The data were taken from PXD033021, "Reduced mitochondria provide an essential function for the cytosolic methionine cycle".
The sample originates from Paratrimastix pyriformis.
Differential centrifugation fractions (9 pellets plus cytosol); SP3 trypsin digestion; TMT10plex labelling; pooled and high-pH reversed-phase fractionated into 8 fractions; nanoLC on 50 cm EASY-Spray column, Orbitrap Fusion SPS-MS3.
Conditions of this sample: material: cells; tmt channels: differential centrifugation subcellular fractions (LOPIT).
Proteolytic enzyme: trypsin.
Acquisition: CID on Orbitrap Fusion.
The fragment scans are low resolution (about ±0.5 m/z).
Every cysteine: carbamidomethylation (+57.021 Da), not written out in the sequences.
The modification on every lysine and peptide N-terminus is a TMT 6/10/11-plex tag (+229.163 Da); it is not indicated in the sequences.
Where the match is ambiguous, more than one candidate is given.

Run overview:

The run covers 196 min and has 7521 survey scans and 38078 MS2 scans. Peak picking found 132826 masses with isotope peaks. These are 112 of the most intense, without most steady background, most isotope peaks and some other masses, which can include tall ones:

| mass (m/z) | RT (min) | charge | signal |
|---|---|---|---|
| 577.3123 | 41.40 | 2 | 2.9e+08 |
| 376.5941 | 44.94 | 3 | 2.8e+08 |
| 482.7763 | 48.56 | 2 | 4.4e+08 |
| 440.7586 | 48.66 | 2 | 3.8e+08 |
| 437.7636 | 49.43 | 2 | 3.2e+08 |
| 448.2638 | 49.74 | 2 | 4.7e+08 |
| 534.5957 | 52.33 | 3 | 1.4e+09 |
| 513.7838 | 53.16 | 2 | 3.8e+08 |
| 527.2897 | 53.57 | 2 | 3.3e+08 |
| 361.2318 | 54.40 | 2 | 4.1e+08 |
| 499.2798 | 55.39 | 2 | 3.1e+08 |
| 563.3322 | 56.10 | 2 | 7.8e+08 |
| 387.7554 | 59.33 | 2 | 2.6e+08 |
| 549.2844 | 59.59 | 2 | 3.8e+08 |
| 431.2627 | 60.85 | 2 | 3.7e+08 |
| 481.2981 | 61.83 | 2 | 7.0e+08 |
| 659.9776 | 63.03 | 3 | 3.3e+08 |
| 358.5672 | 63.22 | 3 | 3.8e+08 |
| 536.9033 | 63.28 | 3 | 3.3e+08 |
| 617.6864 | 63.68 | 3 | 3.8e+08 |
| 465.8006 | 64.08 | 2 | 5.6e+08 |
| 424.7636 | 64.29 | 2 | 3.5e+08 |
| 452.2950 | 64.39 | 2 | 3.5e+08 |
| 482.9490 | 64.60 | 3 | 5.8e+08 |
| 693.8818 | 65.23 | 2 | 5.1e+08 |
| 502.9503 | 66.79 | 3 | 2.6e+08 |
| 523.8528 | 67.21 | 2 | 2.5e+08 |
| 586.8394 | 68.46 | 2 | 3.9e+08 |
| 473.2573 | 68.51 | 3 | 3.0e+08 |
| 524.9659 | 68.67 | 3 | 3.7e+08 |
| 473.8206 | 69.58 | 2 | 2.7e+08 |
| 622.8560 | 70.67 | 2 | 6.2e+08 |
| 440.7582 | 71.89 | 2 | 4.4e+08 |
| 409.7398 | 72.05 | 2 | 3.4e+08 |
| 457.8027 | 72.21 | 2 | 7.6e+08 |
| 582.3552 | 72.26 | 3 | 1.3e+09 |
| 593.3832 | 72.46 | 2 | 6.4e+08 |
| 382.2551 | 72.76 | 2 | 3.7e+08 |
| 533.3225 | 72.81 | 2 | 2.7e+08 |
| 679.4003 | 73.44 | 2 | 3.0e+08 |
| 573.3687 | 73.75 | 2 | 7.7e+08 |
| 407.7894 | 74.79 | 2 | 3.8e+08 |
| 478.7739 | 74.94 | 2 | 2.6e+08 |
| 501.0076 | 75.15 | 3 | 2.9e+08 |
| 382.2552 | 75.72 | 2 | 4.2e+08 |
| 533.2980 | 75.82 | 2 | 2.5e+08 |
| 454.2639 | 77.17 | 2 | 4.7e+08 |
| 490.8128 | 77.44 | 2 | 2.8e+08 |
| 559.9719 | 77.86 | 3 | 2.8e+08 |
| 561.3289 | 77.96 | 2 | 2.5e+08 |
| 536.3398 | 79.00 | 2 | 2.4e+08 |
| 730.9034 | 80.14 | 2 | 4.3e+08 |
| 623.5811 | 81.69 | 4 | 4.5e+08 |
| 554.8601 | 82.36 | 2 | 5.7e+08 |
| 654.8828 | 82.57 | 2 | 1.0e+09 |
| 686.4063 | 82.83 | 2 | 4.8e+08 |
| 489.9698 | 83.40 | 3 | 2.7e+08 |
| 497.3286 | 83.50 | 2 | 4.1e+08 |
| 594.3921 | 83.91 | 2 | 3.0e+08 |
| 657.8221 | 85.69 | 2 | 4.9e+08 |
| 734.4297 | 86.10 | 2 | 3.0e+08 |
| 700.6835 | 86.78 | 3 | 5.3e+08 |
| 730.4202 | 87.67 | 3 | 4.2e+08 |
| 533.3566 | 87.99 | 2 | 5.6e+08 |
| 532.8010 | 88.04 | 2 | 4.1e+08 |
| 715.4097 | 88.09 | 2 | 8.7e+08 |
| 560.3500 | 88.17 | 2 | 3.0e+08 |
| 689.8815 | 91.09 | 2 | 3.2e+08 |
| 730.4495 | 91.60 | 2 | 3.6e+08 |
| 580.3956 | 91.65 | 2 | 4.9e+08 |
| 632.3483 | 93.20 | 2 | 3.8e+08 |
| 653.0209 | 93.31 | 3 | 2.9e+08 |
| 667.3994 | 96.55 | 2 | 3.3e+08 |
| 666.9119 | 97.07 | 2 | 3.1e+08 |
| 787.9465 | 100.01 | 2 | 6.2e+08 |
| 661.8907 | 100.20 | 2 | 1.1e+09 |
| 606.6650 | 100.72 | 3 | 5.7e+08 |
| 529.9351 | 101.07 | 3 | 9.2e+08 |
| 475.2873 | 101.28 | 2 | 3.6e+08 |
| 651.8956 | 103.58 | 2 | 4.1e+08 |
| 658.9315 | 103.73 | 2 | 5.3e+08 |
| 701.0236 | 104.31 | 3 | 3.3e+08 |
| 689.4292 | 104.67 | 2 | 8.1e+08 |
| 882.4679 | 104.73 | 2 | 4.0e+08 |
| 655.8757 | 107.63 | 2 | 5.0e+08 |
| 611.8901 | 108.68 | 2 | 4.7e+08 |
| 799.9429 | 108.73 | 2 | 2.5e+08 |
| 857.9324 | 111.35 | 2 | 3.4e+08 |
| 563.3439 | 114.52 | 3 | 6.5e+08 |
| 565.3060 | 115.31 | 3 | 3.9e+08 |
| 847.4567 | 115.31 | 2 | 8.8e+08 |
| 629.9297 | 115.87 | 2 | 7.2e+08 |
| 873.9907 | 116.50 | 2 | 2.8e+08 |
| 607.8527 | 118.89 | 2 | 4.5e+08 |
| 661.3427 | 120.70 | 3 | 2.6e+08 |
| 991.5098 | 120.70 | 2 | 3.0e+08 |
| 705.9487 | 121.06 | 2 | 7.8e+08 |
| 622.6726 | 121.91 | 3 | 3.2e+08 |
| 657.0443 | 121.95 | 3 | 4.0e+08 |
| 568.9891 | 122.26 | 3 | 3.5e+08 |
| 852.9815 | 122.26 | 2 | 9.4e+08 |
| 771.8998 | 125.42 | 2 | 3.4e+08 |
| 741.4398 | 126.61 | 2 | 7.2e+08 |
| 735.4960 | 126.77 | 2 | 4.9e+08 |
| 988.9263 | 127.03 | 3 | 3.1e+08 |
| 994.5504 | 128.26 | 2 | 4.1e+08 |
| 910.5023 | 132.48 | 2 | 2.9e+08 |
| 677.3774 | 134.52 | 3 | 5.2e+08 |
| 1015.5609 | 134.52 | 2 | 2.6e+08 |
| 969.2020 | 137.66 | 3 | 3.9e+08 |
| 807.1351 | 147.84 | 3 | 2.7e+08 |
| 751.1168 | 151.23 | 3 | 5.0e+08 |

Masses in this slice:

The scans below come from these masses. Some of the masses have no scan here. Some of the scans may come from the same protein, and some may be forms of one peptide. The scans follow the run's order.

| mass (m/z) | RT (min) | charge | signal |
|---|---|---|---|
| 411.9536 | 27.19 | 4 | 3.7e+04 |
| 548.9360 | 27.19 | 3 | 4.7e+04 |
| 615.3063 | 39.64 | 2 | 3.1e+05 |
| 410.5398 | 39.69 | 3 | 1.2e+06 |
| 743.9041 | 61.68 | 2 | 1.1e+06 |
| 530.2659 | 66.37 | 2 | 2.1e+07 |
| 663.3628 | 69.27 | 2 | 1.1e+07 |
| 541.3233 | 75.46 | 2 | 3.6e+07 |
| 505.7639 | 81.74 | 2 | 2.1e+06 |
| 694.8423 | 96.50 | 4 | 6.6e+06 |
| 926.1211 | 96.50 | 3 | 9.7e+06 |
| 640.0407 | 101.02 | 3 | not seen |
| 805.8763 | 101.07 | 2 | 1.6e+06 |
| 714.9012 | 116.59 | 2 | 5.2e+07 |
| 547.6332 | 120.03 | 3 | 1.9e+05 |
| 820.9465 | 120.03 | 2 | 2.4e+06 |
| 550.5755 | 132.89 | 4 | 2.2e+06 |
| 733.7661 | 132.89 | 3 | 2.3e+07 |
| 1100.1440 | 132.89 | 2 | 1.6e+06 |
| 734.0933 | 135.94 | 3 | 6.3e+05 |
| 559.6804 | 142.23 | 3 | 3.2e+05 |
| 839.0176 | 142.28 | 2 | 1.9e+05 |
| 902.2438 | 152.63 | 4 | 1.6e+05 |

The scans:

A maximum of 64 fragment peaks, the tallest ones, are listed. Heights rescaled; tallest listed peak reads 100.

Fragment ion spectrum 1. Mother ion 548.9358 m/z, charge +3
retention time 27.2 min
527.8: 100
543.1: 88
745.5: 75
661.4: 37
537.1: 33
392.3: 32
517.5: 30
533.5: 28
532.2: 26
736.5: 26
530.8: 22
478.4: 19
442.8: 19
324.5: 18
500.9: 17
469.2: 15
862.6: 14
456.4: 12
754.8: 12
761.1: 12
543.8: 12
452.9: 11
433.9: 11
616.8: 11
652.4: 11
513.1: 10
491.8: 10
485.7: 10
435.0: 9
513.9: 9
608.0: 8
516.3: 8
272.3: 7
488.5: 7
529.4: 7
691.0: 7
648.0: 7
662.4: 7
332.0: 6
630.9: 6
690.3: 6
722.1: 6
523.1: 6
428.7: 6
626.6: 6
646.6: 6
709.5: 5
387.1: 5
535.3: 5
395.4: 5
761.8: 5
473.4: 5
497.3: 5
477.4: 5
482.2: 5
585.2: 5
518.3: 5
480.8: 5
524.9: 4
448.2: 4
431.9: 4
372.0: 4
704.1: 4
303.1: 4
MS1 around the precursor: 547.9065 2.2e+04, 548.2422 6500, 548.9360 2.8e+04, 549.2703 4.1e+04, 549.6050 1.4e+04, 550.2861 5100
Sequences that fit:
#1 TGEEHTAASHAPAH | high
From: dihydropyrimidine dehydrogenase (NADP(+)) (PAPYR_7651, A0ABQ8UI72)
Assigned peaks:
527.8: 100 = unassigned
543.1: 88 = precursor-H2O+++
745.5: 75 = b13++
661.4: 37 = b11++
537.1: 33 = unassigned
392.3: 32 = b5++
517.5: 30 = b3
533.5: 28 = unassigned
532.2: 26 = y5
736.5: 26 = b13-H2O++
530.8: 22 = unassigned
478.4: 19 = b7++
442.8: 19 = b6++
324.5: 18 = y3
500.9: 17 = unassigned
469.2: 15 = unassigned
862.6: 14 = y9
456.4: 12 = unassigned
754.8: 12 = unassigned
761.1: 12 = unassigned
543.8: 12 = unassigned
452.9: 11 = unassigned
433.9: 11 = unassigned
616.8: 11 = unassigned
652.4: 11 = b11-H2O++
513.1: 10 = unassigned
491.8: 10 = unassigned
485.7: 10 = unassigned
435.0: 9 = unassigned
513.9: 9 = unassigned
608.0: 8 = unassigned
516.3: 8 = unassigned
272.3: 7 = unassigned
488.5: 7 = unassigned
529.4: 7 = unassigned
691.0: 7 = unassigned
648.0: 7 = unassigned
662.4: 7 = unassigned
332.0: 6 = unassigned
630.9: 6 = unassigned
690.3: 6 = unassigned
722.1: 6 = unassigned
523.1: 6 = unassigned
428.7: 6 = unassigned
626.6: 6 = unassigned
646.6: 6 = b4
709.5: 5 = unassigned
387.1: 5 = unassigned
535.3: 5 = unassigned
395.4: 5 = y4
761.8: 5 = unassigned
473.4: 5 = unassigned
497.3: 5 = unassigned
477.4: 5 = unassigned
482.2: 5 = unassigned
585.2: 5 = unassigned
518.3: 5 = b3 13C
480.8: 5 = unassigned
524.9: 4 = unassigned
448.2: 4 = unassigned
431.9: 4 = y9++
372.0: 4 = unassigned
704.1: 4 = unassigned
303.1: 4 = unassigned

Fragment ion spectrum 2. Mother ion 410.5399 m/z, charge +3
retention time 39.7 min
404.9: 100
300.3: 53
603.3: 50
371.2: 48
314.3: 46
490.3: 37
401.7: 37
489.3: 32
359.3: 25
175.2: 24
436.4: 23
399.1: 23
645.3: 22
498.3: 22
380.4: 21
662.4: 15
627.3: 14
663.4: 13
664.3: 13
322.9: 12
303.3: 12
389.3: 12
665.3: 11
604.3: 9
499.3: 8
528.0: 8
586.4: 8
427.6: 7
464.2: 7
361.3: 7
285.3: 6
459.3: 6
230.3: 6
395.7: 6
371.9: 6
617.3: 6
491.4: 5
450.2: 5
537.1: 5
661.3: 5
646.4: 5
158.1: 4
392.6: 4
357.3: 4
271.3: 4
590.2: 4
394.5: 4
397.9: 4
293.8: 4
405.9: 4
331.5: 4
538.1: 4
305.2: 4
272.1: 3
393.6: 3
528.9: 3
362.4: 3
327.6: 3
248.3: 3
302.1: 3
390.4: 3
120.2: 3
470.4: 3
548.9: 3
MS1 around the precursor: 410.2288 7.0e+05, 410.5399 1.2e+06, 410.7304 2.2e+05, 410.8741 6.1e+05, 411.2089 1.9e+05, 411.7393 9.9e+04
Sequences that fit:
#1 EMHNWQR | high
From: dihydropyrimidine dehydrogenase (NADP(+)) (PAPYR_7651, A0ABQ8UI72)
Assigned peaks:
404.9: 100 = precursor-H2O+++
300.3: 53 = unassigned
603.3: 50 = y4
371.2: 48 = b4++ or y5++
314.3: 46 = b3++
490.3: 37 = b2
401.7: 37 = unassigned
489.3: 32 = y3
359.3: 25 = b1
175.2: 24 = y1
436.4: 23 = y6++
399.1: 23 = unassigned
645.3: 22 = unassigned
498.3: 22 = unassigned
380.4: 21 = unassigned
662.4: 15 = unassigned
627.3: 14 = b3
663.4: 13 = unassigned
664.3: 13 = unassigned
322.9: 12 = unassigned
303.3: 12 = y2
389.3: 12 = unassigned
665.3: 11 = unassigned
604.3: 9 = y4 13C
499.3: 8 = unassigned
528.0: 8 = unassigned
586.4: 8 = unassigned
427.6: 7 = unassigned
464.2: 7 = b5++
361.3: 7 = unassigned
285.3: 6 = unassigned
459.3: 6 = unassigned
230.3: 6 = unassigned
395.7: 6 = unassigned
371.9: 6 = unassigned
617.3: 6 = unassigned
491.4: 5 = b2 13C
450.2: 5 = unassigned
537.1: 5 = unassigned
661.3: 5 = unassigned
646.4: 5 = unassigned
158.1: 4 = y1-NH3
392.6: 4 = unassigned
357.3: 4 = unassigned
271.3: 4 = unassigned
590.2: 4 = unassigned
394.5: 4 = unassigned
397.9: 4 = unassigned
293.8: 4 = unassigned
405.9: 4 = unassigned
331.5: 4 = unassigned
538.1: 4 = unassigned
305.2: 4 = unassigned
272.1: 3 = unassigned
393.6: 3 = unassigned
528.9: 3 = unassigned
362.4: 3 = unassigned
327.6: 3 = unassigned
248.3: 3 = unassigned
302.1: 3 = y4++
390.4: 3 = unassigned
120.2: 3 = unassigned
470.4: 3 = unassigned
548.9: 3 = unassigned

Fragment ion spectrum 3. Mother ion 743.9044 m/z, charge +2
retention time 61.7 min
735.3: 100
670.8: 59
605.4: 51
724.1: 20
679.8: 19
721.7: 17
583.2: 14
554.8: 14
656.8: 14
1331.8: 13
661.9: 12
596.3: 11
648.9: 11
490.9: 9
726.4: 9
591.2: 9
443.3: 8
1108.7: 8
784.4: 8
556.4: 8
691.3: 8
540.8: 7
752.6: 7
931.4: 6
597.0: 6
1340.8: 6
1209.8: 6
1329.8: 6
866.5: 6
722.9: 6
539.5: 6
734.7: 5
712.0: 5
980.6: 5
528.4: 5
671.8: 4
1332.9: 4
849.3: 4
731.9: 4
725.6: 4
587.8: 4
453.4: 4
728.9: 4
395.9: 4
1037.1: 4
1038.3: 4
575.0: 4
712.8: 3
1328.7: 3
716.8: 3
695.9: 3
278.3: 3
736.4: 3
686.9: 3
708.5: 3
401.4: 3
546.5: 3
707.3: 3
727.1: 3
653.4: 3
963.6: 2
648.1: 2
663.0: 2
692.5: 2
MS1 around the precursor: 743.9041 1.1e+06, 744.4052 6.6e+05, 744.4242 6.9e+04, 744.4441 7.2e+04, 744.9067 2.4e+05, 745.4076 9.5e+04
Sequences that fit:
#1 GRLPVNNQTMQ | high
From: dihydropyrimidine dehydrogenase (NADP(+)) (PAPYR_7651, A0ABQ8UI72)
Assigned peaks:
735.3: 100 = y6
670.8: 59 = b10++
605.4: 51 = b9++
724.1: 20 = unassigned
679.8: 19 = unassigned
721.7: 17 = unassigned
583.2: 14 = unassigned
554.8: 14 = b8++
656.8: 14 = unassigned
1331.8: 13 = unassigned
661.9: 12 = b10-H2O++
596.3: 11 = unassigned
648.9: 11 = unassigned
490.9: 9 = b7++
726.4: 9 = unassigned
591.2: 9 = unassigned
443.3: 8 = b2
1108.7: 8 = b8
784.4: 8 = unassigned
556.4: 8 = b3
691.3: 8 = unassigned
540.8: 7 = unassigned
752.6: 7 = b5
931.4: 6 = y8
597.0: 6 = unassigned
1340.8: 6 = b10
1209.8: 6 = unassigned
1329.8: 6 = unassigned
866.5: 6 = b6
722.9: 6 = unassigned
539.5: 6 = b3-NH3
734.7: 5 = unassigned
712.0: 5 = unassigned
980.6: 5 = b7
528.4: 5 = a3
671.8: 4 = unassigned
1332.9: 4 = unassigned
849.3: 4 = unassigned
731.9: 4 = unassigned
725.6: 4 = unassigned
587.8: 4 = unassigned
453.4: 4 = unassigned
728.9: 4 = unassigned
395.9: 4 = unassigned
1037.1: 4 = unassigned
1038.3: 4 = unassigned
575.0: 4 = unassigned
712.8: 3 = unassigned
1328.7: 3 = unassigned
716.8: 3 = unassigned
695.9: 3 = unassigned
278.3: 3 = unassigned
736.4: 3 = y6 13C
686.9: 3 = unassigned
708.5: 3 = unassigned
401.4: 3 = unassigned
546.5: 3 = unassigned
707.3: 3 = unassigned
727.1: 3 = unassigned
653.4: 3 = b4
963.6: 2 = b7-NH3
648.1: 2 = unassigned
663.0: 2 = unassigned
692.5: 2 = unassigned

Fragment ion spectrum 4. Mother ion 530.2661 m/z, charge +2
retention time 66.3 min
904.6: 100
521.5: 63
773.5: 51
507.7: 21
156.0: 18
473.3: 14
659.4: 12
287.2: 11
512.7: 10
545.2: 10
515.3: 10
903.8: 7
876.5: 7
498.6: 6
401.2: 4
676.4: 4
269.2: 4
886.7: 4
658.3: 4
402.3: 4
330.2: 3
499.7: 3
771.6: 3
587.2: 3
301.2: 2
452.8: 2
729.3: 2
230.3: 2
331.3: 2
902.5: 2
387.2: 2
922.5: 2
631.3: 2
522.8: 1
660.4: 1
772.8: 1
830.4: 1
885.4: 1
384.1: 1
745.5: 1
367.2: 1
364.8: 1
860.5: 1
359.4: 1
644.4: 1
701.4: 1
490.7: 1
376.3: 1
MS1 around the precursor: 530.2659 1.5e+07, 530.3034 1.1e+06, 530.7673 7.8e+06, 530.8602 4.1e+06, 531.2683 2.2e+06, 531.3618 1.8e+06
Sequences that fit:
#1 TAAWNMH | high
From: dihydropyrimidine dehydrogenase (NADP(+)) (PAPYR_7651, A0ABQ8UI72)
Assigned peaks:
904.6: 100 = b6
521.5: 63 = precursor-H2O++
773.5: 51 = b5
507.7: 21 = unassigned
156.0: 18 = y1
473.3: 14 = b3
659.4: 12 = b4
287.2: 11 = y2
512.7: 10 = unassigned
545.2: 10 = unassigned
515.3: 10 = unassigned
903.8: 7 = unassigned
876.5: 7 = a6
498.6: 6 = unassigned
401.2: 4 = y3
676.4: 4 = unassigned
269.2: 4 = y2-H2O
886.7: 4 = unassigned
658.3: 4 = y5
402.3: 4 = b2
330.2: 3 = unassigned
499.7: 3 = unassigned
771.6: 3 = unassigned
587.2: 3 = y4
301.2: 2 = unassigned
452.8: 2 = unassigned
729.3: 2 = y6
230.3: 2 = unassigned
331.3: 2 = b1
902.5: 2 = unassigned
387.2: 2 = unassigned
922.5: 2 = unassigned
631.3: 2 = unassigned
522.8: 1 = unassigned
660.4: 1 = b4 13C
772.8: 1 = unassigned
830.4: 1 = unassigned
885.4: 1 = unassigned
384.1: 1 = unassigned
745.5: 1 = unassigned
367.2: 1 = unassigned
364.8: 1 = unassigned
860.5: 1 = unassigned
359.4: 1 = unassigned
644.4: 1 = unassigned
701.4: 1 = unassigned
490.7: 1 = unassigned
376.3: 1 = unassigned

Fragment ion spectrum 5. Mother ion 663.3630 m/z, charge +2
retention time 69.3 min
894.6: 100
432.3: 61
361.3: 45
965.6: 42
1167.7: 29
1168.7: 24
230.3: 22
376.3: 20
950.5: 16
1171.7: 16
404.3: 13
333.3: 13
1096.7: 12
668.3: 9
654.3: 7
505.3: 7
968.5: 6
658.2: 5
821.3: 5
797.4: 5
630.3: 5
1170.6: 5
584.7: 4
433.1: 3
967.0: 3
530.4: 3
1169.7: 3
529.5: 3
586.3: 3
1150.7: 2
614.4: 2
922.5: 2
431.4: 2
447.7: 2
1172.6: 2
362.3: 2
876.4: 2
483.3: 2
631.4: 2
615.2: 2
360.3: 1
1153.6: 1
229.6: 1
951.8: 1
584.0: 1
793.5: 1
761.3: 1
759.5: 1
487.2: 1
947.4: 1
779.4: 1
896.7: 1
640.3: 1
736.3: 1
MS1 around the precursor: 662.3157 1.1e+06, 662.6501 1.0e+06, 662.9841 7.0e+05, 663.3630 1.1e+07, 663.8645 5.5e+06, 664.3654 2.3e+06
Sequences that fit:
#1 MAPYEEK | medium
#2 MAPEYEK | very low
Two adjacent residues could be the other way round.
From: dihydropyrimidine dehydrogenase (NADP(+)) (PAPYR_7651, A0ABQ8UI72), if the peptide is right
Assigned peaks for the first candidate:
894.6: 100 = y5
432.3: 61 = b2
361.3: 45 = b1
965.6: 42 = y6
1167.7: 29 = unassigned
1168.7: 24 = unassigned
230.3: 22 = unassigned
376.3: 20 = y1
950.5: 16 = b6
1171.7: 16 = unassigned
404.3: 13 = a2
333.3: 13 = a1
1096.7: 12 = unassigned
668.3: 9 = unassigned
654.3: 7 = precursor-H2O++
505.3: 7 = y2
968.5: 6 = unassigned
658.2: 5 = unassigned
821.3: 5 = b5
797.4: 5 = y4
630.3: 5 = unassigned
1170.6: 5 = unassigned
584.7: 4 = unassigned
433.1: 3 = b2 13C
967.0: 3 = unassigned
530.4: 3 = unassigned
1169.7: 3 = unassigned
529.5: 3 = b3
586.3: 3 = unassigned
1150.7: 2 = unassigned
614.4: 2 = unassigned
922.5: 2 = a6
431.4: 2 = unassigned
447.7: 2 = unassigned
1172.6: 2 = unassigned
362.3: 2 = b1 13C
876.4: 2 = unassigned
483.3: 2 = unassigned
631.4: 2 = unassigned
615.2: 2 = unassigned
360.3: 1 = unassigned
1153.6: 1 = unassigned
229.6: 1 = unassigned
951.8: 1 = unassigned
584.0: 1 = unassigned
793.5: 1 = unassigned
761.3: 1 = unassigned
759.5: 1 = unassigned
487.2: 1 = unassigned
947.4: 1 = unassigned
779.4: 1 = unassigned
896.7: 1 = unassigned
640.3: 1 = unassigned
736.3: 1 = unassigned

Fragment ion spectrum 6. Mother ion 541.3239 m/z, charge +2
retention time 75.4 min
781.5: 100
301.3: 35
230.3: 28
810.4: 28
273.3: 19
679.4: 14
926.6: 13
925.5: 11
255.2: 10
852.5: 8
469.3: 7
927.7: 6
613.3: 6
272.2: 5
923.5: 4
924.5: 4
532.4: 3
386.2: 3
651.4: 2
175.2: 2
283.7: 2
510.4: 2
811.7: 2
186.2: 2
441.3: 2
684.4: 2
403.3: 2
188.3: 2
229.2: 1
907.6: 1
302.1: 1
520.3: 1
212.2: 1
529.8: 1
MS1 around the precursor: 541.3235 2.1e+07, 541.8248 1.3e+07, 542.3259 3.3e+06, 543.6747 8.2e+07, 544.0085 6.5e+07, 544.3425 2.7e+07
Sequences that fit:
#1 APAPLMPR | high
From: dihydropyrimidine dehydrogenase (NADP(+)) (PAPYR_7651, A0ABQ8UI72)
Assigned peaks:
781.5: 100 = y7
301.3: 35 = b1
230.3: 28 = unassigned
810.4: 28 = b6
273.3: 19 = a1
679.4: 14 = b5
926.6: 13 = unassigned
925.5: 11 = unassigned
255.2: 10 = y2-NH3
852.5: 8 = unassigned
469.3: 7 = b3
927.7: 6 = unassigned
613.3: 6 = y5
272.2: 5 = y2
923.5: 4 = unassigned
924.5: 4 = unassigned
532.4: 3 = precursor-H2O++
386.2: 3 = y3-NH3
651.4: 2 = a5
175.2: 2 = y1
283.7: 2 = unassigned
510.4: 2 = unassigned
811.7: 2 = unassigned
186.2: 2 = unassigned
441.3: 2 = unassigned
684.4: 2 = unassigned
403.3: 2 = y3
188.3: 2 = unassigned
229.2: 1 = unassigned
907.6: 1 = b7
302.1: 1 = unassigned
520.3: 1 = unassigned
212.2: 1 = unassigned
529.8: 1 = unassigned

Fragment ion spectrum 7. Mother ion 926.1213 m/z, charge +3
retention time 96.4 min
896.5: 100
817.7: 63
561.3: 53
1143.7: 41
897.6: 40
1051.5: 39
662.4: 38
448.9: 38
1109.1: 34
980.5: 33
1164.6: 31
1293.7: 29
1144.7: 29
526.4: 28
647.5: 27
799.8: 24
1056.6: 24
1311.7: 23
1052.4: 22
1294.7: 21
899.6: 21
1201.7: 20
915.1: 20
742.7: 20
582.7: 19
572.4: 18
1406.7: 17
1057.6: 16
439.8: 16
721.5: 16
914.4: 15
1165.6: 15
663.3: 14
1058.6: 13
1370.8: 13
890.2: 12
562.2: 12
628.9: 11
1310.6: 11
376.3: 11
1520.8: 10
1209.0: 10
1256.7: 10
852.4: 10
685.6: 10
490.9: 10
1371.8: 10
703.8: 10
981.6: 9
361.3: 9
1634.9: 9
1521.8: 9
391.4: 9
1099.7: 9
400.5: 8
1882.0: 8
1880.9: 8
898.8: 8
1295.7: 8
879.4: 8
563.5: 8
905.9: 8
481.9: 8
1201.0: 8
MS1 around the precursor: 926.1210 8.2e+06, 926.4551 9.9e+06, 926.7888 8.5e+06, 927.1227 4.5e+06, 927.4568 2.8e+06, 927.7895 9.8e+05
Sequences that fit:
#1 MAECGSDALELNLSCPHTGQK | high
From: dihydropyrimidine dehydrogenase (NADP(+)) (PAPYR_7651, A0ABQ8UI72)
Assigned peaks:
896.5: 100 = y6
817.7: 63 = b13++
561.3: 53 = b3 or y3
1143.7: 41 = y8
897.6: 40 = y6 13C
1051.5: 39 = b8
662.4: 38 = y4
448.9: 38 = y6++
1109.1: 34 = unassigned
980.5: 33 = b7
1164.6: 31 = b9
1293.7: 29 = b10
1144.7: 29 = y8 13C
526.4: 28 = b8++
647.5: 27 = b10++
799.8: 24 = unassigned
1056.6: 24 = y7
1311.7: 23 = unassigned
1052.4: 22 = b8 13C
1294.7: 21 = b10 13C
899.6: 21 = unassigned
1201.7: 20 = unassigned
915.1: 20 = unassigned
742.7: 20 = y11++
582.7: 19 = unassigned
572.4: 18 = y8++
1406.7: 17 = b11
1057.6: 16 = y7 13C
439.8: 16 = unassigned
721.5: 16 = b4
914.4: 15 = unassigned
1165.6: 15 = b9 13C
663.3: 14 = y4 13C
1058.6: 13 = unassigned
1370.8: 13 = y10
890.2: 12 = y14-H2O++
562.2: 12 = unassigned
628.9: 11 = y9++
1310.6: 11 = unassigned
376.3: 11 = y1
1520.8: 10 = b12
1209.0: 10 = y20++
1256.7: 10 = y9
852.4: 10 = unassigned
685.6: 10 = unassigned
490.9: 10 = b7++
1371.8: 10 = y10 13C
703.8: 10 = b11++
981.6: 9 = b7 13C
361.3: 9 = b1
1634.9: 9 = unassigned
1521.8: 9 = b12 13C
391.4: 9 = unassigned
1099.7: 9 = b18-H2O++ or y18-H2O++
400.5: 8 = y5++
1882.0: 8 = b15 13C
1880.9: 8 = b15
898.8: 8 = unassigned
1295.7: 8 = unassigned
879.4: 8 = unassigned
563.5: 8 = unassigned
905.9: 8 = unassigned
481.9: 8 = b7-H2O++
1201.0: 8 = b20++

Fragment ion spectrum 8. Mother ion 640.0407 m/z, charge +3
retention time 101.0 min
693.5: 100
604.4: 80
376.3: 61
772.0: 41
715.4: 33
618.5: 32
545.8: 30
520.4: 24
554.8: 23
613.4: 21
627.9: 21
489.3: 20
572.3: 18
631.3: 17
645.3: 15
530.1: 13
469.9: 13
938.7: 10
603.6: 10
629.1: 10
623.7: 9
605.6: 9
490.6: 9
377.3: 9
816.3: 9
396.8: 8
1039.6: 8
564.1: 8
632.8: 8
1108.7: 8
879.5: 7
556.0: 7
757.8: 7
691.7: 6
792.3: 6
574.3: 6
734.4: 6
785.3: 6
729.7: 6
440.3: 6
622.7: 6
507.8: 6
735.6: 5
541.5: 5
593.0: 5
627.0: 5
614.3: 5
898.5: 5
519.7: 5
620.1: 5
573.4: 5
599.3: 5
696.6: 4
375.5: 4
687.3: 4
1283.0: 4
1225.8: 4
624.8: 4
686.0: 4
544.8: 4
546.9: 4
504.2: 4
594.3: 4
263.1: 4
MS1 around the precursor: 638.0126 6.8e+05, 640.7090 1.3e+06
Sequences that fit:
#1 GLSSAPPVTSVGM(+15.99)IK | high
From: dihydropyrimidine dehydrogenase (NADP(+)) (PAPYR_7651, A0ABQ8UI72)
Assigned peaks:
693.5: 100 = y4
604.4: 80 = b11-H2O++
376.3: 61 = y1
772.0: 41 = b14++
715.4: 33 = b13++
618.5: 32 = y3-H2O
545.8: 30 = unassigned
520.4: 24 = b9++
554.8: 23 = b10-H2O++
613.4: 21 = b11++
627.9: 21 = unassigned
489.3: 20 = y2
572.3: 18 = unassigned
631.3: 17 = unassigned
645.3: 15 = b5
530.1: 13 = unassigned
469.9: 13 = b8++
938.7: 10 = b8
603.6: 10 = unassigned
629.1: 10 = unassigned
623.7: 9 = unassigned
605.6: 9 = unassigned
490.6: 9 = y7++
377.3: 9 = y1 13C
816.3: 9 = y14++
396.8: 8 = y5++
1039.6: 8 = b9
564.1: 8 = b10++
632.8: 8 = unassigned
1108.7: 8 = b10-H2O
879.5: 7 = y6
556.0: 7 = unassigned
757.8: 7 = unassigned
691.7: 6 = unassigned
792.3: 6 = unassigned
574.3: 6 = b4
734.4: 6 = unassigned
785.3: 6 = unassigned
729.7: 6 = unassigned
440.3: 6 = y6++
622.7: 6 = unassigned
507.8: 6 = unassigned
735.6: 5 = unassigned
541.5: 5 = unassigned
593.0: 5 = unassigned
627.0: 5 = unassigned
614.3: 5 = unassigned
898.5: 5 = unassigned
519.7: 5 = unassigned
620.1: 5 = unassigned
573.4: 5 = unassigned
599.3: 5 = unassigned
696.6: 4 = unassigned
375.5: 4 = unassigned
687.3: 4 = unassigned
1283.0: 4 = unassigned
1225.8: 4 = b11
624.8: 4 = unassigned
686.0: 4 = unassigned
544.8: 4 = unassigned
546.9: 4 = unassigned
504.2: 4 = unassigned
594.3: 4 = unassigned
263.1: 4 = unassigned

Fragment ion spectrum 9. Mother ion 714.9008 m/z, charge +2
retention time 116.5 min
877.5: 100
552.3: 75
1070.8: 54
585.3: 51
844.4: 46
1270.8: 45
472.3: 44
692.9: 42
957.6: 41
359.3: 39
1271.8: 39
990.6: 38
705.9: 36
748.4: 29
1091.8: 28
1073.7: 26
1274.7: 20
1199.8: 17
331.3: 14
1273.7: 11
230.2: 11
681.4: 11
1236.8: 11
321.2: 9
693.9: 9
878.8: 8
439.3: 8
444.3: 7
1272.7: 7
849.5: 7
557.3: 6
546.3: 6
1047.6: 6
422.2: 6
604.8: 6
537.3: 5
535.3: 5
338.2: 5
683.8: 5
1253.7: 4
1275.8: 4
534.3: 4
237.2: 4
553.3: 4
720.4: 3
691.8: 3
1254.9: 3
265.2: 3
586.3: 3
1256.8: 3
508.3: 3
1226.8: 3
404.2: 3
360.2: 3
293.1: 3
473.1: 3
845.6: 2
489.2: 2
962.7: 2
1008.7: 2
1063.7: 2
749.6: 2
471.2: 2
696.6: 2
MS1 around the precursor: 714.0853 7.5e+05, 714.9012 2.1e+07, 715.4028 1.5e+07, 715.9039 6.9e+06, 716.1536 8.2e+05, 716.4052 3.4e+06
Sequences that fit: no confident match

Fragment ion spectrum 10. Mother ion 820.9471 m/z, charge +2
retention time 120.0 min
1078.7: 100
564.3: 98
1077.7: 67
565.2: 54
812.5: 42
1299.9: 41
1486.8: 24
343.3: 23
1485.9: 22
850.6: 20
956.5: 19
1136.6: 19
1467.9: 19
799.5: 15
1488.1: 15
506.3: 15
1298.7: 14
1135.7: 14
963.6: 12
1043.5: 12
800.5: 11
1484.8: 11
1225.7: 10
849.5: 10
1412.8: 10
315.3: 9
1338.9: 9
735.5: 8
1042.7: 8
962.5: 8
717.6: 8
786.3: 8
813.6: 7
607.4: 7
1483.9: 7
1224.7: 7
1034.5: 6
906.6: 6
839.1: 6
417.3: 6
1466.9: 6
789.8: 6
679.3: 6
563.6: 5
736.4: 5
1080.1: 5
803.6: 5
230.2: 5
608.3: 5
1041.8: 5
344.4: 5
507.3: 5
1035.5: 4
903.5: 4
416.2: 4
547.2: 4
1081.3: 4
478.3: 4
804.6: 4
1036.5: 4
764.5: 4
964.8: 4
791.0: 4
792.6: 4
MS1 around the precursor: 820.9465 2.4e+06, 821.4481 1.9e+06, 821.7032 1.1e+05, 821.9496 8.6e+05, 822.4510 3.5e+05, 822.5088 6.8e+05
Sequences that fit:
#1 LYTQNIDFLER | high
From: NAD-dependent protein deacetylase Sirt2 (PAPYR_1070, A0ABQ8UTH4)
Assigned peaks:
1078.7: 100 = unassigned
564.3: 98 = y4
1077.7: 67 = b7
565.2: 54 = unassigned
812.5: 42 = unassigned
1299.9: 41 = unassigned
1486.8: 24 = unassigned
343.3: 23 = b1
1485.9: 22 = unassigned
850.6: 20 = unassigned
956.5: 19 = unassigned
1136.6: 19 = unassigned
1467.9: 19 = unassigned
799.5: 15 = unassigned
1488.1: 15 = unassigned
506.3: 15 = b2
1298.7: 14 = y10
1135.7: 14 = y9
963.6: 12 = unassigned
1043.5: 12 = unassigned
800.5: 11 = unassigned
1484.8: 11 = unassigned
1225.7: 10 = unassigned
849.5: 10 = b5
1412.8: 10 = unassigned
315.3: 9 = a1
1338.9: 9 = unassigned
735.5: 8 = b4
1042.7: 8 = unassigned
962.5: 8 = b6
717.6: 8 = b4-H2O
786.3: 8 = unassigned
813.6: 7 = unassigned
607.4: 7 = b3
1483.9: 7 = unassigned
1224.7: 7 = b8
1034.5: 6 = y8
906.6: 6 = y7
839.1: 6 = unassigned
417.3: 6 = y3
1466.9: 6 = b10
789.8: 6 = unassigned
679.3: 6 = y5
563.6: 5 = unassigned
736.4: 5 = unassigned
1080.1: 5 = unassigned
803.6: 5 = unassigned
230.2: 5 = unassigned
608.3: 5 = unassigned
1041.8: 5 = unassigned
344.4: 5 = unassigned
507.3: 5 = b2 13C
1035.5: 4 = y8 13C
903.5: 4 = unassigned
416.2: 4 = unassigned
547.2: 4 = unassigned
1081.3: 4 = unassigned
478.3: 4 = a2
804.6: 4 = unassigned
1036.5: 4 = unassigned
764.5: 4 = unassigned
964.8: 4 = unassigned
791.0: 4 = unassigned
792.6: 4 = y6

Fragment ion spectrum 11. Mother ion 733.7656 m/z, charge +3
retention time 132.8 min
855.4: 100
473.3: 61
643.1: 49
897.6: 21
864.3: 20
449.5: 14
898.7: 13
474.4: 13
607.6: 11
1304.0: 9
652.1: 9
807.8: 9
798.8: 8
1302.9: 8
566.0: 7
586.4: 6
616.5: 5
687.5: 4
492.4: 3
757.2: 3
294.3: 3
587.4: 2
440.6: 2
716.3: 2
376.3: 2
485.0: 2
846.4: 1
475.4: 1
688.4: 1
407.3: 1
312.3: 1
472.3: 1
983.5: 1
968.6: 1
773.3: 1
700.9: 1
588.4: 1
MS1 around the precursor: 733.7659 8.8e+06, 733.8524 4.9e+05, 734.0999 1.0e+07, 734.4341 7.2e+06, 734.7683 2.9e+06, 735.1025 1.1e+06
Sequences that fit:
#1 EASAQGPLFTAPLTIPK | high
From: dihydropyrimidine dehydrogenase (NADP(+)) (PAPYR_7651, A0ABQ8UI72)
Assigned peaks:
855.4: 100 = b15-H2O++
473.3: 61 = y2
643.1: 49 = b11-H2O++
897.6: 21 = y6
864.3: 20 = b15++
449.5: 14 = y6++
898.7: 13 = y6 13C
474.4: 13 = y2 13C
607.6: 11 = b10-H2O++
1304.0: 9 = unassigned
652.1: 9 = b11++
807.8: 9 = b14++
798.8: 8 = b14-H2O++
1302.9: 8 = b11
566.0: 7 = b9++
586.4: 6 = y3
616.5: 5 = b10++
687.5: 4 = y4
492.4: 3 = b8++
757.2: 3 = b13++
294.3: 3 = unassigned
587.4: 2 = y3 13C
440.6: 2 = unassigned
716.3: 2 = unassigned
376.3: 2 = y1
485.0: 2 = unassigned
846.4: 1 = unassigned
475.4: 1 = unassigned
688.4: 1 = y4 13C
407.3: 1 = unassigned
312.3: 1 = unassigned
472.3: 1 = unassigned
983.5: 1 = b8
968.6: 1 = y7
773.3: 1 = b6
700.9: 1 = unassigned
588.4: 1 = unassigned

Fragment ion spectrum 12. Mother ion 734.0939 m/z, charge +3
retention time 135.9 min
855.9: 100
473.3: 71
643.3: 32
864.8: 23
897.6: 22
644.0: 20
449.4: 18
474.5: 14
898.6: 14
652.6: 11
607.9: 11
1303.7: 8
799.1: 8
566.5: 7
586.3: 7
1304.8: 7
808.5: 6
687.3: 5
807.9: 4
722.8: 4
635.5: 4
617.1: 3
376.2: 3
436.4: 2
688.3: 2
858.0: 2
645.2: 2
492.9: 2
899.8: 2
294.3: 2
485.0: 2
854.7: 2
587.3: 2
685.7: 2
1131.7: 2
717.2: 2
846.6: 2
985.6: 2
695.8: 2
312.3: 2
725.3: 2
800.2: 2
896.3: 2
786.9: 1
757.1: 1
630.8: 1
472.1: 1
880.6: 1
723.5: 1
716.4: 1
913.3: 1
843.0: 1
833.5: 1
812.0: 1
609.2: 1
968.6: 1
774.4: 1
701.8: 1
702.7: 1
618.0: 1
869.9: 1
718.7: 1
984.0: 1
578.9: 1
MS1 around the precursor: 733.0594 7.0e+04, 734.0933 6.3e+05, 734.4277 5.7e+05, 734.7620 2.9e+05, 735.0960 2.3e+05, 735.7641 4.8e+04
Against scan 11, the neutral mass is about 0.98 Da heavier. The peaks in common include scan 11's b8++, b9++, b14++, y1, y2, y3, y6 and y6++.
Sequences that fit:
#1 EASAQ(+0.98)GPLFTAPLTIPK | fairly high
From: dihydropyrimidine dehydrogenase (NADP(+)) (PAPYR_7651, A0ABQ8UI72)
Assigned peaks:
855.9: 100 = b15-H2O++
473.3: 71 = y2
643.3: 32 = b11-H2O++
864.8: 23 = b15++
897.6: 22 = y6
644.0: 20 = unassigned
449.4: 18 = y6++
474.5: 14 = y2 13C
898.6: 14 = y6 13C
652.6: 11 = b11++
607.9: 11 = b10-H2O++
1303.7: 8 = b11
799.1: 8 = b14-H2O++
566.5: 7 = b9++
586.3: 7 = y3
1304.8: 7 = b11 13C
808.5: 6 = unassigned
687.3: 5 = unassigned
807.9: 4 = b14++
722.8: 4 = unassigned
635.5: 4 = unassigned
617.1: 3 = b10++
376.2: 3 = y1
436.4: 2 = b7++
688.3: 2 = unassigned
858.0: 2 = unassigned
645.2: 2 = unassigned
492.9: 2 = b8++
899.8: 2 = unassigned
294.3: 2 = unassigned
485.0: 2 = unassigned
854.7: 2 = unassigned
587.3: 2 = y3 13C
685.7: 2 = unassigned
1131.7: 2 = unassigned
717.2: 2 = unassigned
846.6: 2 = unassigned
985.6: 2 = unassigned
695.8: 2 = unassigned
312.3: 2 = unassigned
725.3: 2 = unassigned
800.2: 2 = unassigned
896.3: 2 = unassigned
786.9: 1 = unassigned
757.1: 1 = unassigned
630.8: 1 = unassigned
472.1: 1 = unassigned
880.6: 1 = unassigned
723.5: 1 = unassigned
716.4: 1 = unassigned
913.3: 1 = unassigned
843.0: 1 = unassigned
833.5: 1 = unassigned
812.0: 1 = unassigned
609.2: 1 = unassigned
968.6: 1 = unassigned
774.4: 1 = unassigned
701.8: 1 = unassigned
702.7: 1 = unassigned
618.0: 1 = unassigned
869.9: 1 = unassigned
718.7: 1 = unassigned
984.0: 1 = unassigned
578.9: 1 = unassigned

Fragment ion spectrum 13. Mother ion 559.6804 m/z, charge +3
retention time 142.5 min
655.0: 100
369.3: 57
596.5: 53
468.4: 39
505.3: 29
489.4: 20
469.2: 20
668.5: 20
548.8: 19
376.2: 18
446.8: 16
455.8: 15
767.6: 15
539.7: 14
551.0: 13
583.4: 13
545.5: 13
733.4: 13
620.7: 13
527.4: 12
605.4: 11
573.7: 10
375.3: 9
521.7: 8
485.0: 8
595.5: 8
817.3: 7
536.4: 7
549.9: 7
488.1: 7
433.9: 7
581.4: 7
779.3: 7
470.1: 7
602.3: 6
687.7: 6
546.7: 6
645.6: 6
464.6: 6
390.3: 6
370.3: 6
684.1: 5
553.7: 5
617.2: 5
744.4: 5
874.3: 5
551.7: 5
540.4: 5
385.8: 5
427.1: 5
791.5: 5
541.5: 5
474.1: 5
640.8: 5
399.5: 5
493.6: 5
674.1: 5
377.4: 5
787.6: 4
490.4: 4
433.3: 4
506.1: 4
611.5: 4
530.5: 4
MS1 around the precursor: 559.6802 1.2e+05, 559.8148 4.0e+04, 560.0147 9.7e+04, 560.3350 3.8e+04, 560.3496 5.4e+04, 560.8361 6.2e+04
Sequences that fit:
#1 VNPVASLVSLVPPR | fairly high
From: NAD-dependent protein deacetylase Sirt2 (PAPYR_1070, A0ABQ8UTH4)
Assigned peaks:
655.0: 100 = b11++
369.3: 57 = y3
596.5: 53 = b10-H2O++
468.4: 39 = y4
505.3: 29 = b8++
489.4: 20 = unassigned
469.2: 20 = unassigned
668.5: 20 = y6
548.8: 19 = b9++
376.2: 18 = unassigned
446.8: 16 = unassigned
455.8: 15 = b7++
767.6: 15 = y7
539.7: 14 = unassigned
551.0: 13 = unassigned
583.4: 13 = unassigned
545.5: 13 = unassigned
733.4: 13 = unassigned
620.7: 13 = unassigned
527.4: 12 = unassigned
605.4: 11 = b10++
573.7: 10 = unassigned
375.3: 9 = unassigned
521.7: 8 = unassigned
485.0: 8 = unassigned
595.5: 8 = unassigned
817.3: 7 = unassigned
536.4: 7 = unassigned
549.9: 7 = unassigned
488.1: 7 = unassigned
433.9: 7 = unassigned
581.4: 7 = unassigned
779.3: 7 = unassigned
470.1: 7 = unassigned
602.3: 6 = unassigned
687.7: 6 = unassigned
546.7: 6 = unassigned
645.6: 6 = unassigned
464.6: 6 = unassigned
390.3: 6 = unassigned
370.3: 6 = y3 13C
684.1: 5 = unassigned
553.7: 5 = unassigned
617.2: 5 = unassigned
744.4: 5 = unassigned
874.3: 5 = unassigned
551.7: 5 = unassigned
540.4: 5 = b3
385.8: 5 = unassigned
427.1: 5 = unassigned
791.5: 5 = unassigned
541.5: 5 = unassigned
474.1: 5 = unassigned
640.8: 5 = unassigned
399.5: 5 = unassigned
493.6: 5 = unassigned
674.1: 5 = unassigned
377.4: 5 = unassigned
787.6: 4 = unassigned
490.4: 4 = unassigned
433.3: 4 = unassigned
506.1: 4 = unassigned
611.5: 4 = unassigned
530.5: 4 = unassigned

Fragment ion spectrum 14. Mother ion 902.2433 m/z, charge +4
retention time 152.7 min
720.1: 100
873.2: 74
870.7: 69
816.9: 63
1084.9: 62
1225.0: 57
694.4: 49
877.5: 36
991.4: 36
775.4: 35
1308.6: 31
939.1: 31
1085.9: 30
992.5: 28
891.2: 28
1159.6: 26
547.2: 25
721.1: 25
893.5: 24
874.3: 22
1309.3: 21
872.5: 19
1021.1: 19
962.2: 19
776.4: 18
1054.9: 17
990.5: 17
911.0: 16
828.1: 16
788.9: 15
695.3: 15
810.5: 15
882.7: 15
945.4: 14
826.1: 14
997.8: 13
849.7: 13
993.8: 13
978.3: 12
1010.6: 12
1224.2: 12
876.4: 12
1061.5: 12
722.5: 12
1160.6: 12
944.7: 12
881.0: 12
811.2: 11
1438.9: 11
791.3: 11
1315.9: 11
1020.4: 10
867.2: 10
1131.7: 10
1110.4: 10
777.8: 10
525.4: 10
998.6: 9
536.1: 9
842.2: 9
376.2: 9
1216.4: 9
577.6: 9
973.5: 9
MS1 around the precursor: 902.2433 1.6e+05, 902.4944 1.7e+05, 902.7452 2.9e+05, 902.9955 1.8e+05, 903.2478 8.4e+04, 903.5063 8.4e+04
Sequences that fit:
#1 MADFPLSPAPDQLAHPIHPPLAALTPVFLSGR | fairly high
From: NAD-dependent protein deacetylase Sirt2 (PAPYR_1070, A0ABQ8UTH4)
Assigned peaks:
720.1: 100 = y14++
873.2: 74 = b23+++
870.7: 69 = unassigned
816.9: 63 = unassigned
1084.9: 62 = b18++
1225.0: 57 = unassigned
694.4: 49 = b4
877.5: 36 = unassigned
991.4: 36 = b7
775.4: 35 = y7
1308.6: 31 = y25++
939.1: 31 = unassigned
1085.9: 30 = unassigned
992.5: 28 = b7 13C
891.2: 28 = unassigned
1159.6: 26 = b9
547.2: 25 = b3
721.1: 25 = unassigned
893.5: 24 = y17++
874.3: 22 = unassigned
1309.3: 21 = b23++
872.5: 19 = unassigned
1021.1: 19 = unassigned
962.2: 19 = y18++
776.4: 18 = y7 13C
1054.9: 17 = unassigned
990.5: 17 = unassigned
911.0: 16 = b15++ or b24+++
828.1: 16 = unassigned
788.9: 15 = unassigned
695.3: 15 = b4 13C
810.5: 15 = unassigned
882.7: 15 = unassigned
945.4: 14 = unassigned
826.1: 14 = unassigned
997.8: 13 = y19++
849.7: 13 = b22+++
993.8: 13 = unassigned
978.3: 12 = unassigned
1010.6: 12 = unassigned
1224.2: 12 = y23++
876.4: 12 = y8
1061.5: 12 = unassigned
722.5: 12 = unassigned
1160.6: 12 = b9 13C
944.7: 12 = b25+++
881.0: 12 = unassigned
811.2: 11 = unassigned
1438.9: 11 = y14
791.3: 11 = b5
1315.9: 11 = unassigned
1020.4: 10 = unassigned
867.2: 10 = unassigned
1131.7: 10 = y11
1110.4: 10 = unassigned
777.8: 10 = unassigned
525.4: 10 = unassigned
998.6: 9 = unassigned
536.1: 9 = unassigned
842.2: 9 = unassigned
376.2: 9 = unassigned
1216.4: 9 = unassigned
577.6: 9 = unassigned
973.5: 9 = b7-H2O

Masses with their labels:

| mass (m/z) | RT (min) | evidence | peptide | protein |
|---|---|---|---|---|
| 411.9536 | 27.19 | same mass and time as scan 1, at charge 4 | TGEEHTAASHAPAH | dihydropyrimidine dehydrogenase (NADP(+)) (A0ABQ8UI72) |
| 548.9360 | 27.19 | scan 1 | TGEEHTAASHAPAH | dihydropyrimidine dehydrogenase (NADP(+)) (A0ABQ8UI72) |
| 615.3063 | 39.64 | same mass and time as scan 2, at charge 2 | EMHNWQR | dihydropyrimidine dehydrogenase (NADP(+)) (A0ABQ8UI72) |
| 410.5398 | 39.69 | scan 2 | EMHNWQR | dihydropyrimidine dehydrogenase (NADP(+)) (A0ABQ8UI72) |
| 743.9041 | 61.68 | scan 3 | GRLPVNNQTMQ | dihydropyrimidine dehydrogenase (NADP(+)) (A0ABQ8UI72) |
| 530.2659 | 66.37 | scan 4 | TAAWNMH | dihydropyrimidine dehydrogenase (NADP(+)) (A0ABQ8UI72) |
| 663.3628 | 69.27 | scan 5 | MAPYEEK (uncertain) | dihydropyrimidine dehydrogenase (NADP(+)) (A0ABQ8UI72), if the peptide is right |
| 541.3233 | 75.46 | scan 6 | APAPLMPR | dihydropyrimidine dehydrogenase (NADP(+)) (A0ABQ8UI72) |
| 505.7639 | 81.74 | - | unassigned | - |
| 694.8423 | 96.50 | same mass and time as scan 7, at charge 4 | MAECGSDALELNLSCPHTGQK | dihydropyrimidine dehydrogenase (NADP(+)) (A0ABQ8UI72) |
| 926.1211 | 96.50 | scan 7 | MAECGSDALELNLSCPHTGQK | dihydropyrimidine dehydrogenase (NADP(+)) (A0ABQ8UI72) |
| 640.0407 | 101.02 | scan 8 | GLSSAPPVTSVGM(+15.99)IK | dihydropyrimidine dehydrogenase (NADP(+)) (A0ABQ8UI72) |
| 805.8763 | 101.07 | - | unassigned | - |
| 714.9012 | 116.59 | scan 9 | unassigned | - |
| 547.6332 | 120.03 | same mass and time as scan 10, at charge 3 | LYTQNIDFLER | NAD-dependent protein deacetylase Sirt2 (A0ABQ8UTH4) |
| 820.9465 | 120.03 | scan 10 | LYTQNIDFLER | NAD-dependent protein deacetylase Sirt2 (A0ABQ8UTH4) |
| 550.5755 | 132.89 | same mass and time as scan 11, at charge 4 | EASAQGPLFTAPLTIPK | dihydropyrimidine dehydrogenase (NADP(+)) (A0ABQ8UI72) |
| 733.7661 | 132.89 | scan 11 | EASAQGPLFTAPLTIPK | dihydropyrimidine dehydrogenase (NADP(+)) (A0ABQ8UI72) |
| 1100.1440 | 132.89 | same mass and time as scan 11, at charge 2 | EASAQGPLFTAPLTIPK | dihydropyrimidine dehydrogenase (NADP(+)) (A0ABQ8UI72) |
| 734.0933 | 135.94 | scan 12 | EASAQ(+0.98)GPLFTAPLTIPK | dihydropyrimidine dehydrogenase (NADP(+)) (A0ABQ8UI72) |
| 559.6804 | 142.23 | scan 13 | VNPVASLVSLVPPR | NAD-dependent protein deacetylase Sirt2 (A0ABQ8UTH4) |
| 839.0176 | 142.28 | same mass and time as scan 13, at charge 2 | VNPVASLVSLVPPR | NAD-dependent protein deacetylase Sirt2 (A0ABQ8UTH4) |
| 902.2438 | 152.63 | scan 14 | MADFPLSPAPDQLAHPIHPPLAALTPVFLSGR | NAD-dependent protein deacetylase Sirt2 (A0ABQ8UTH4) |

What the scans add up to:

- Scans 1, 2, 3, 4, 6, 7, 8, 11 and 12: 8 peptides of dihydropyrimidine dehydrogenase (NADP(+)) (PAPYR_7651, A0ABQ8UI72). These scans cover residues 396-402, 442-452, 480-486, 533-547, 642-662, 858-874 and 996-1017 of its 1017 residues. Scan 5 may belong here too.
- Scans 10, 13 and 14: 3 peptides of NAD-dependent protein deacetylase Sirt2 (PAPYR_1070, A0ABQ8UTH4). These scans cover residues 264-274, 364-377 and 443-474 of its 1387 residues.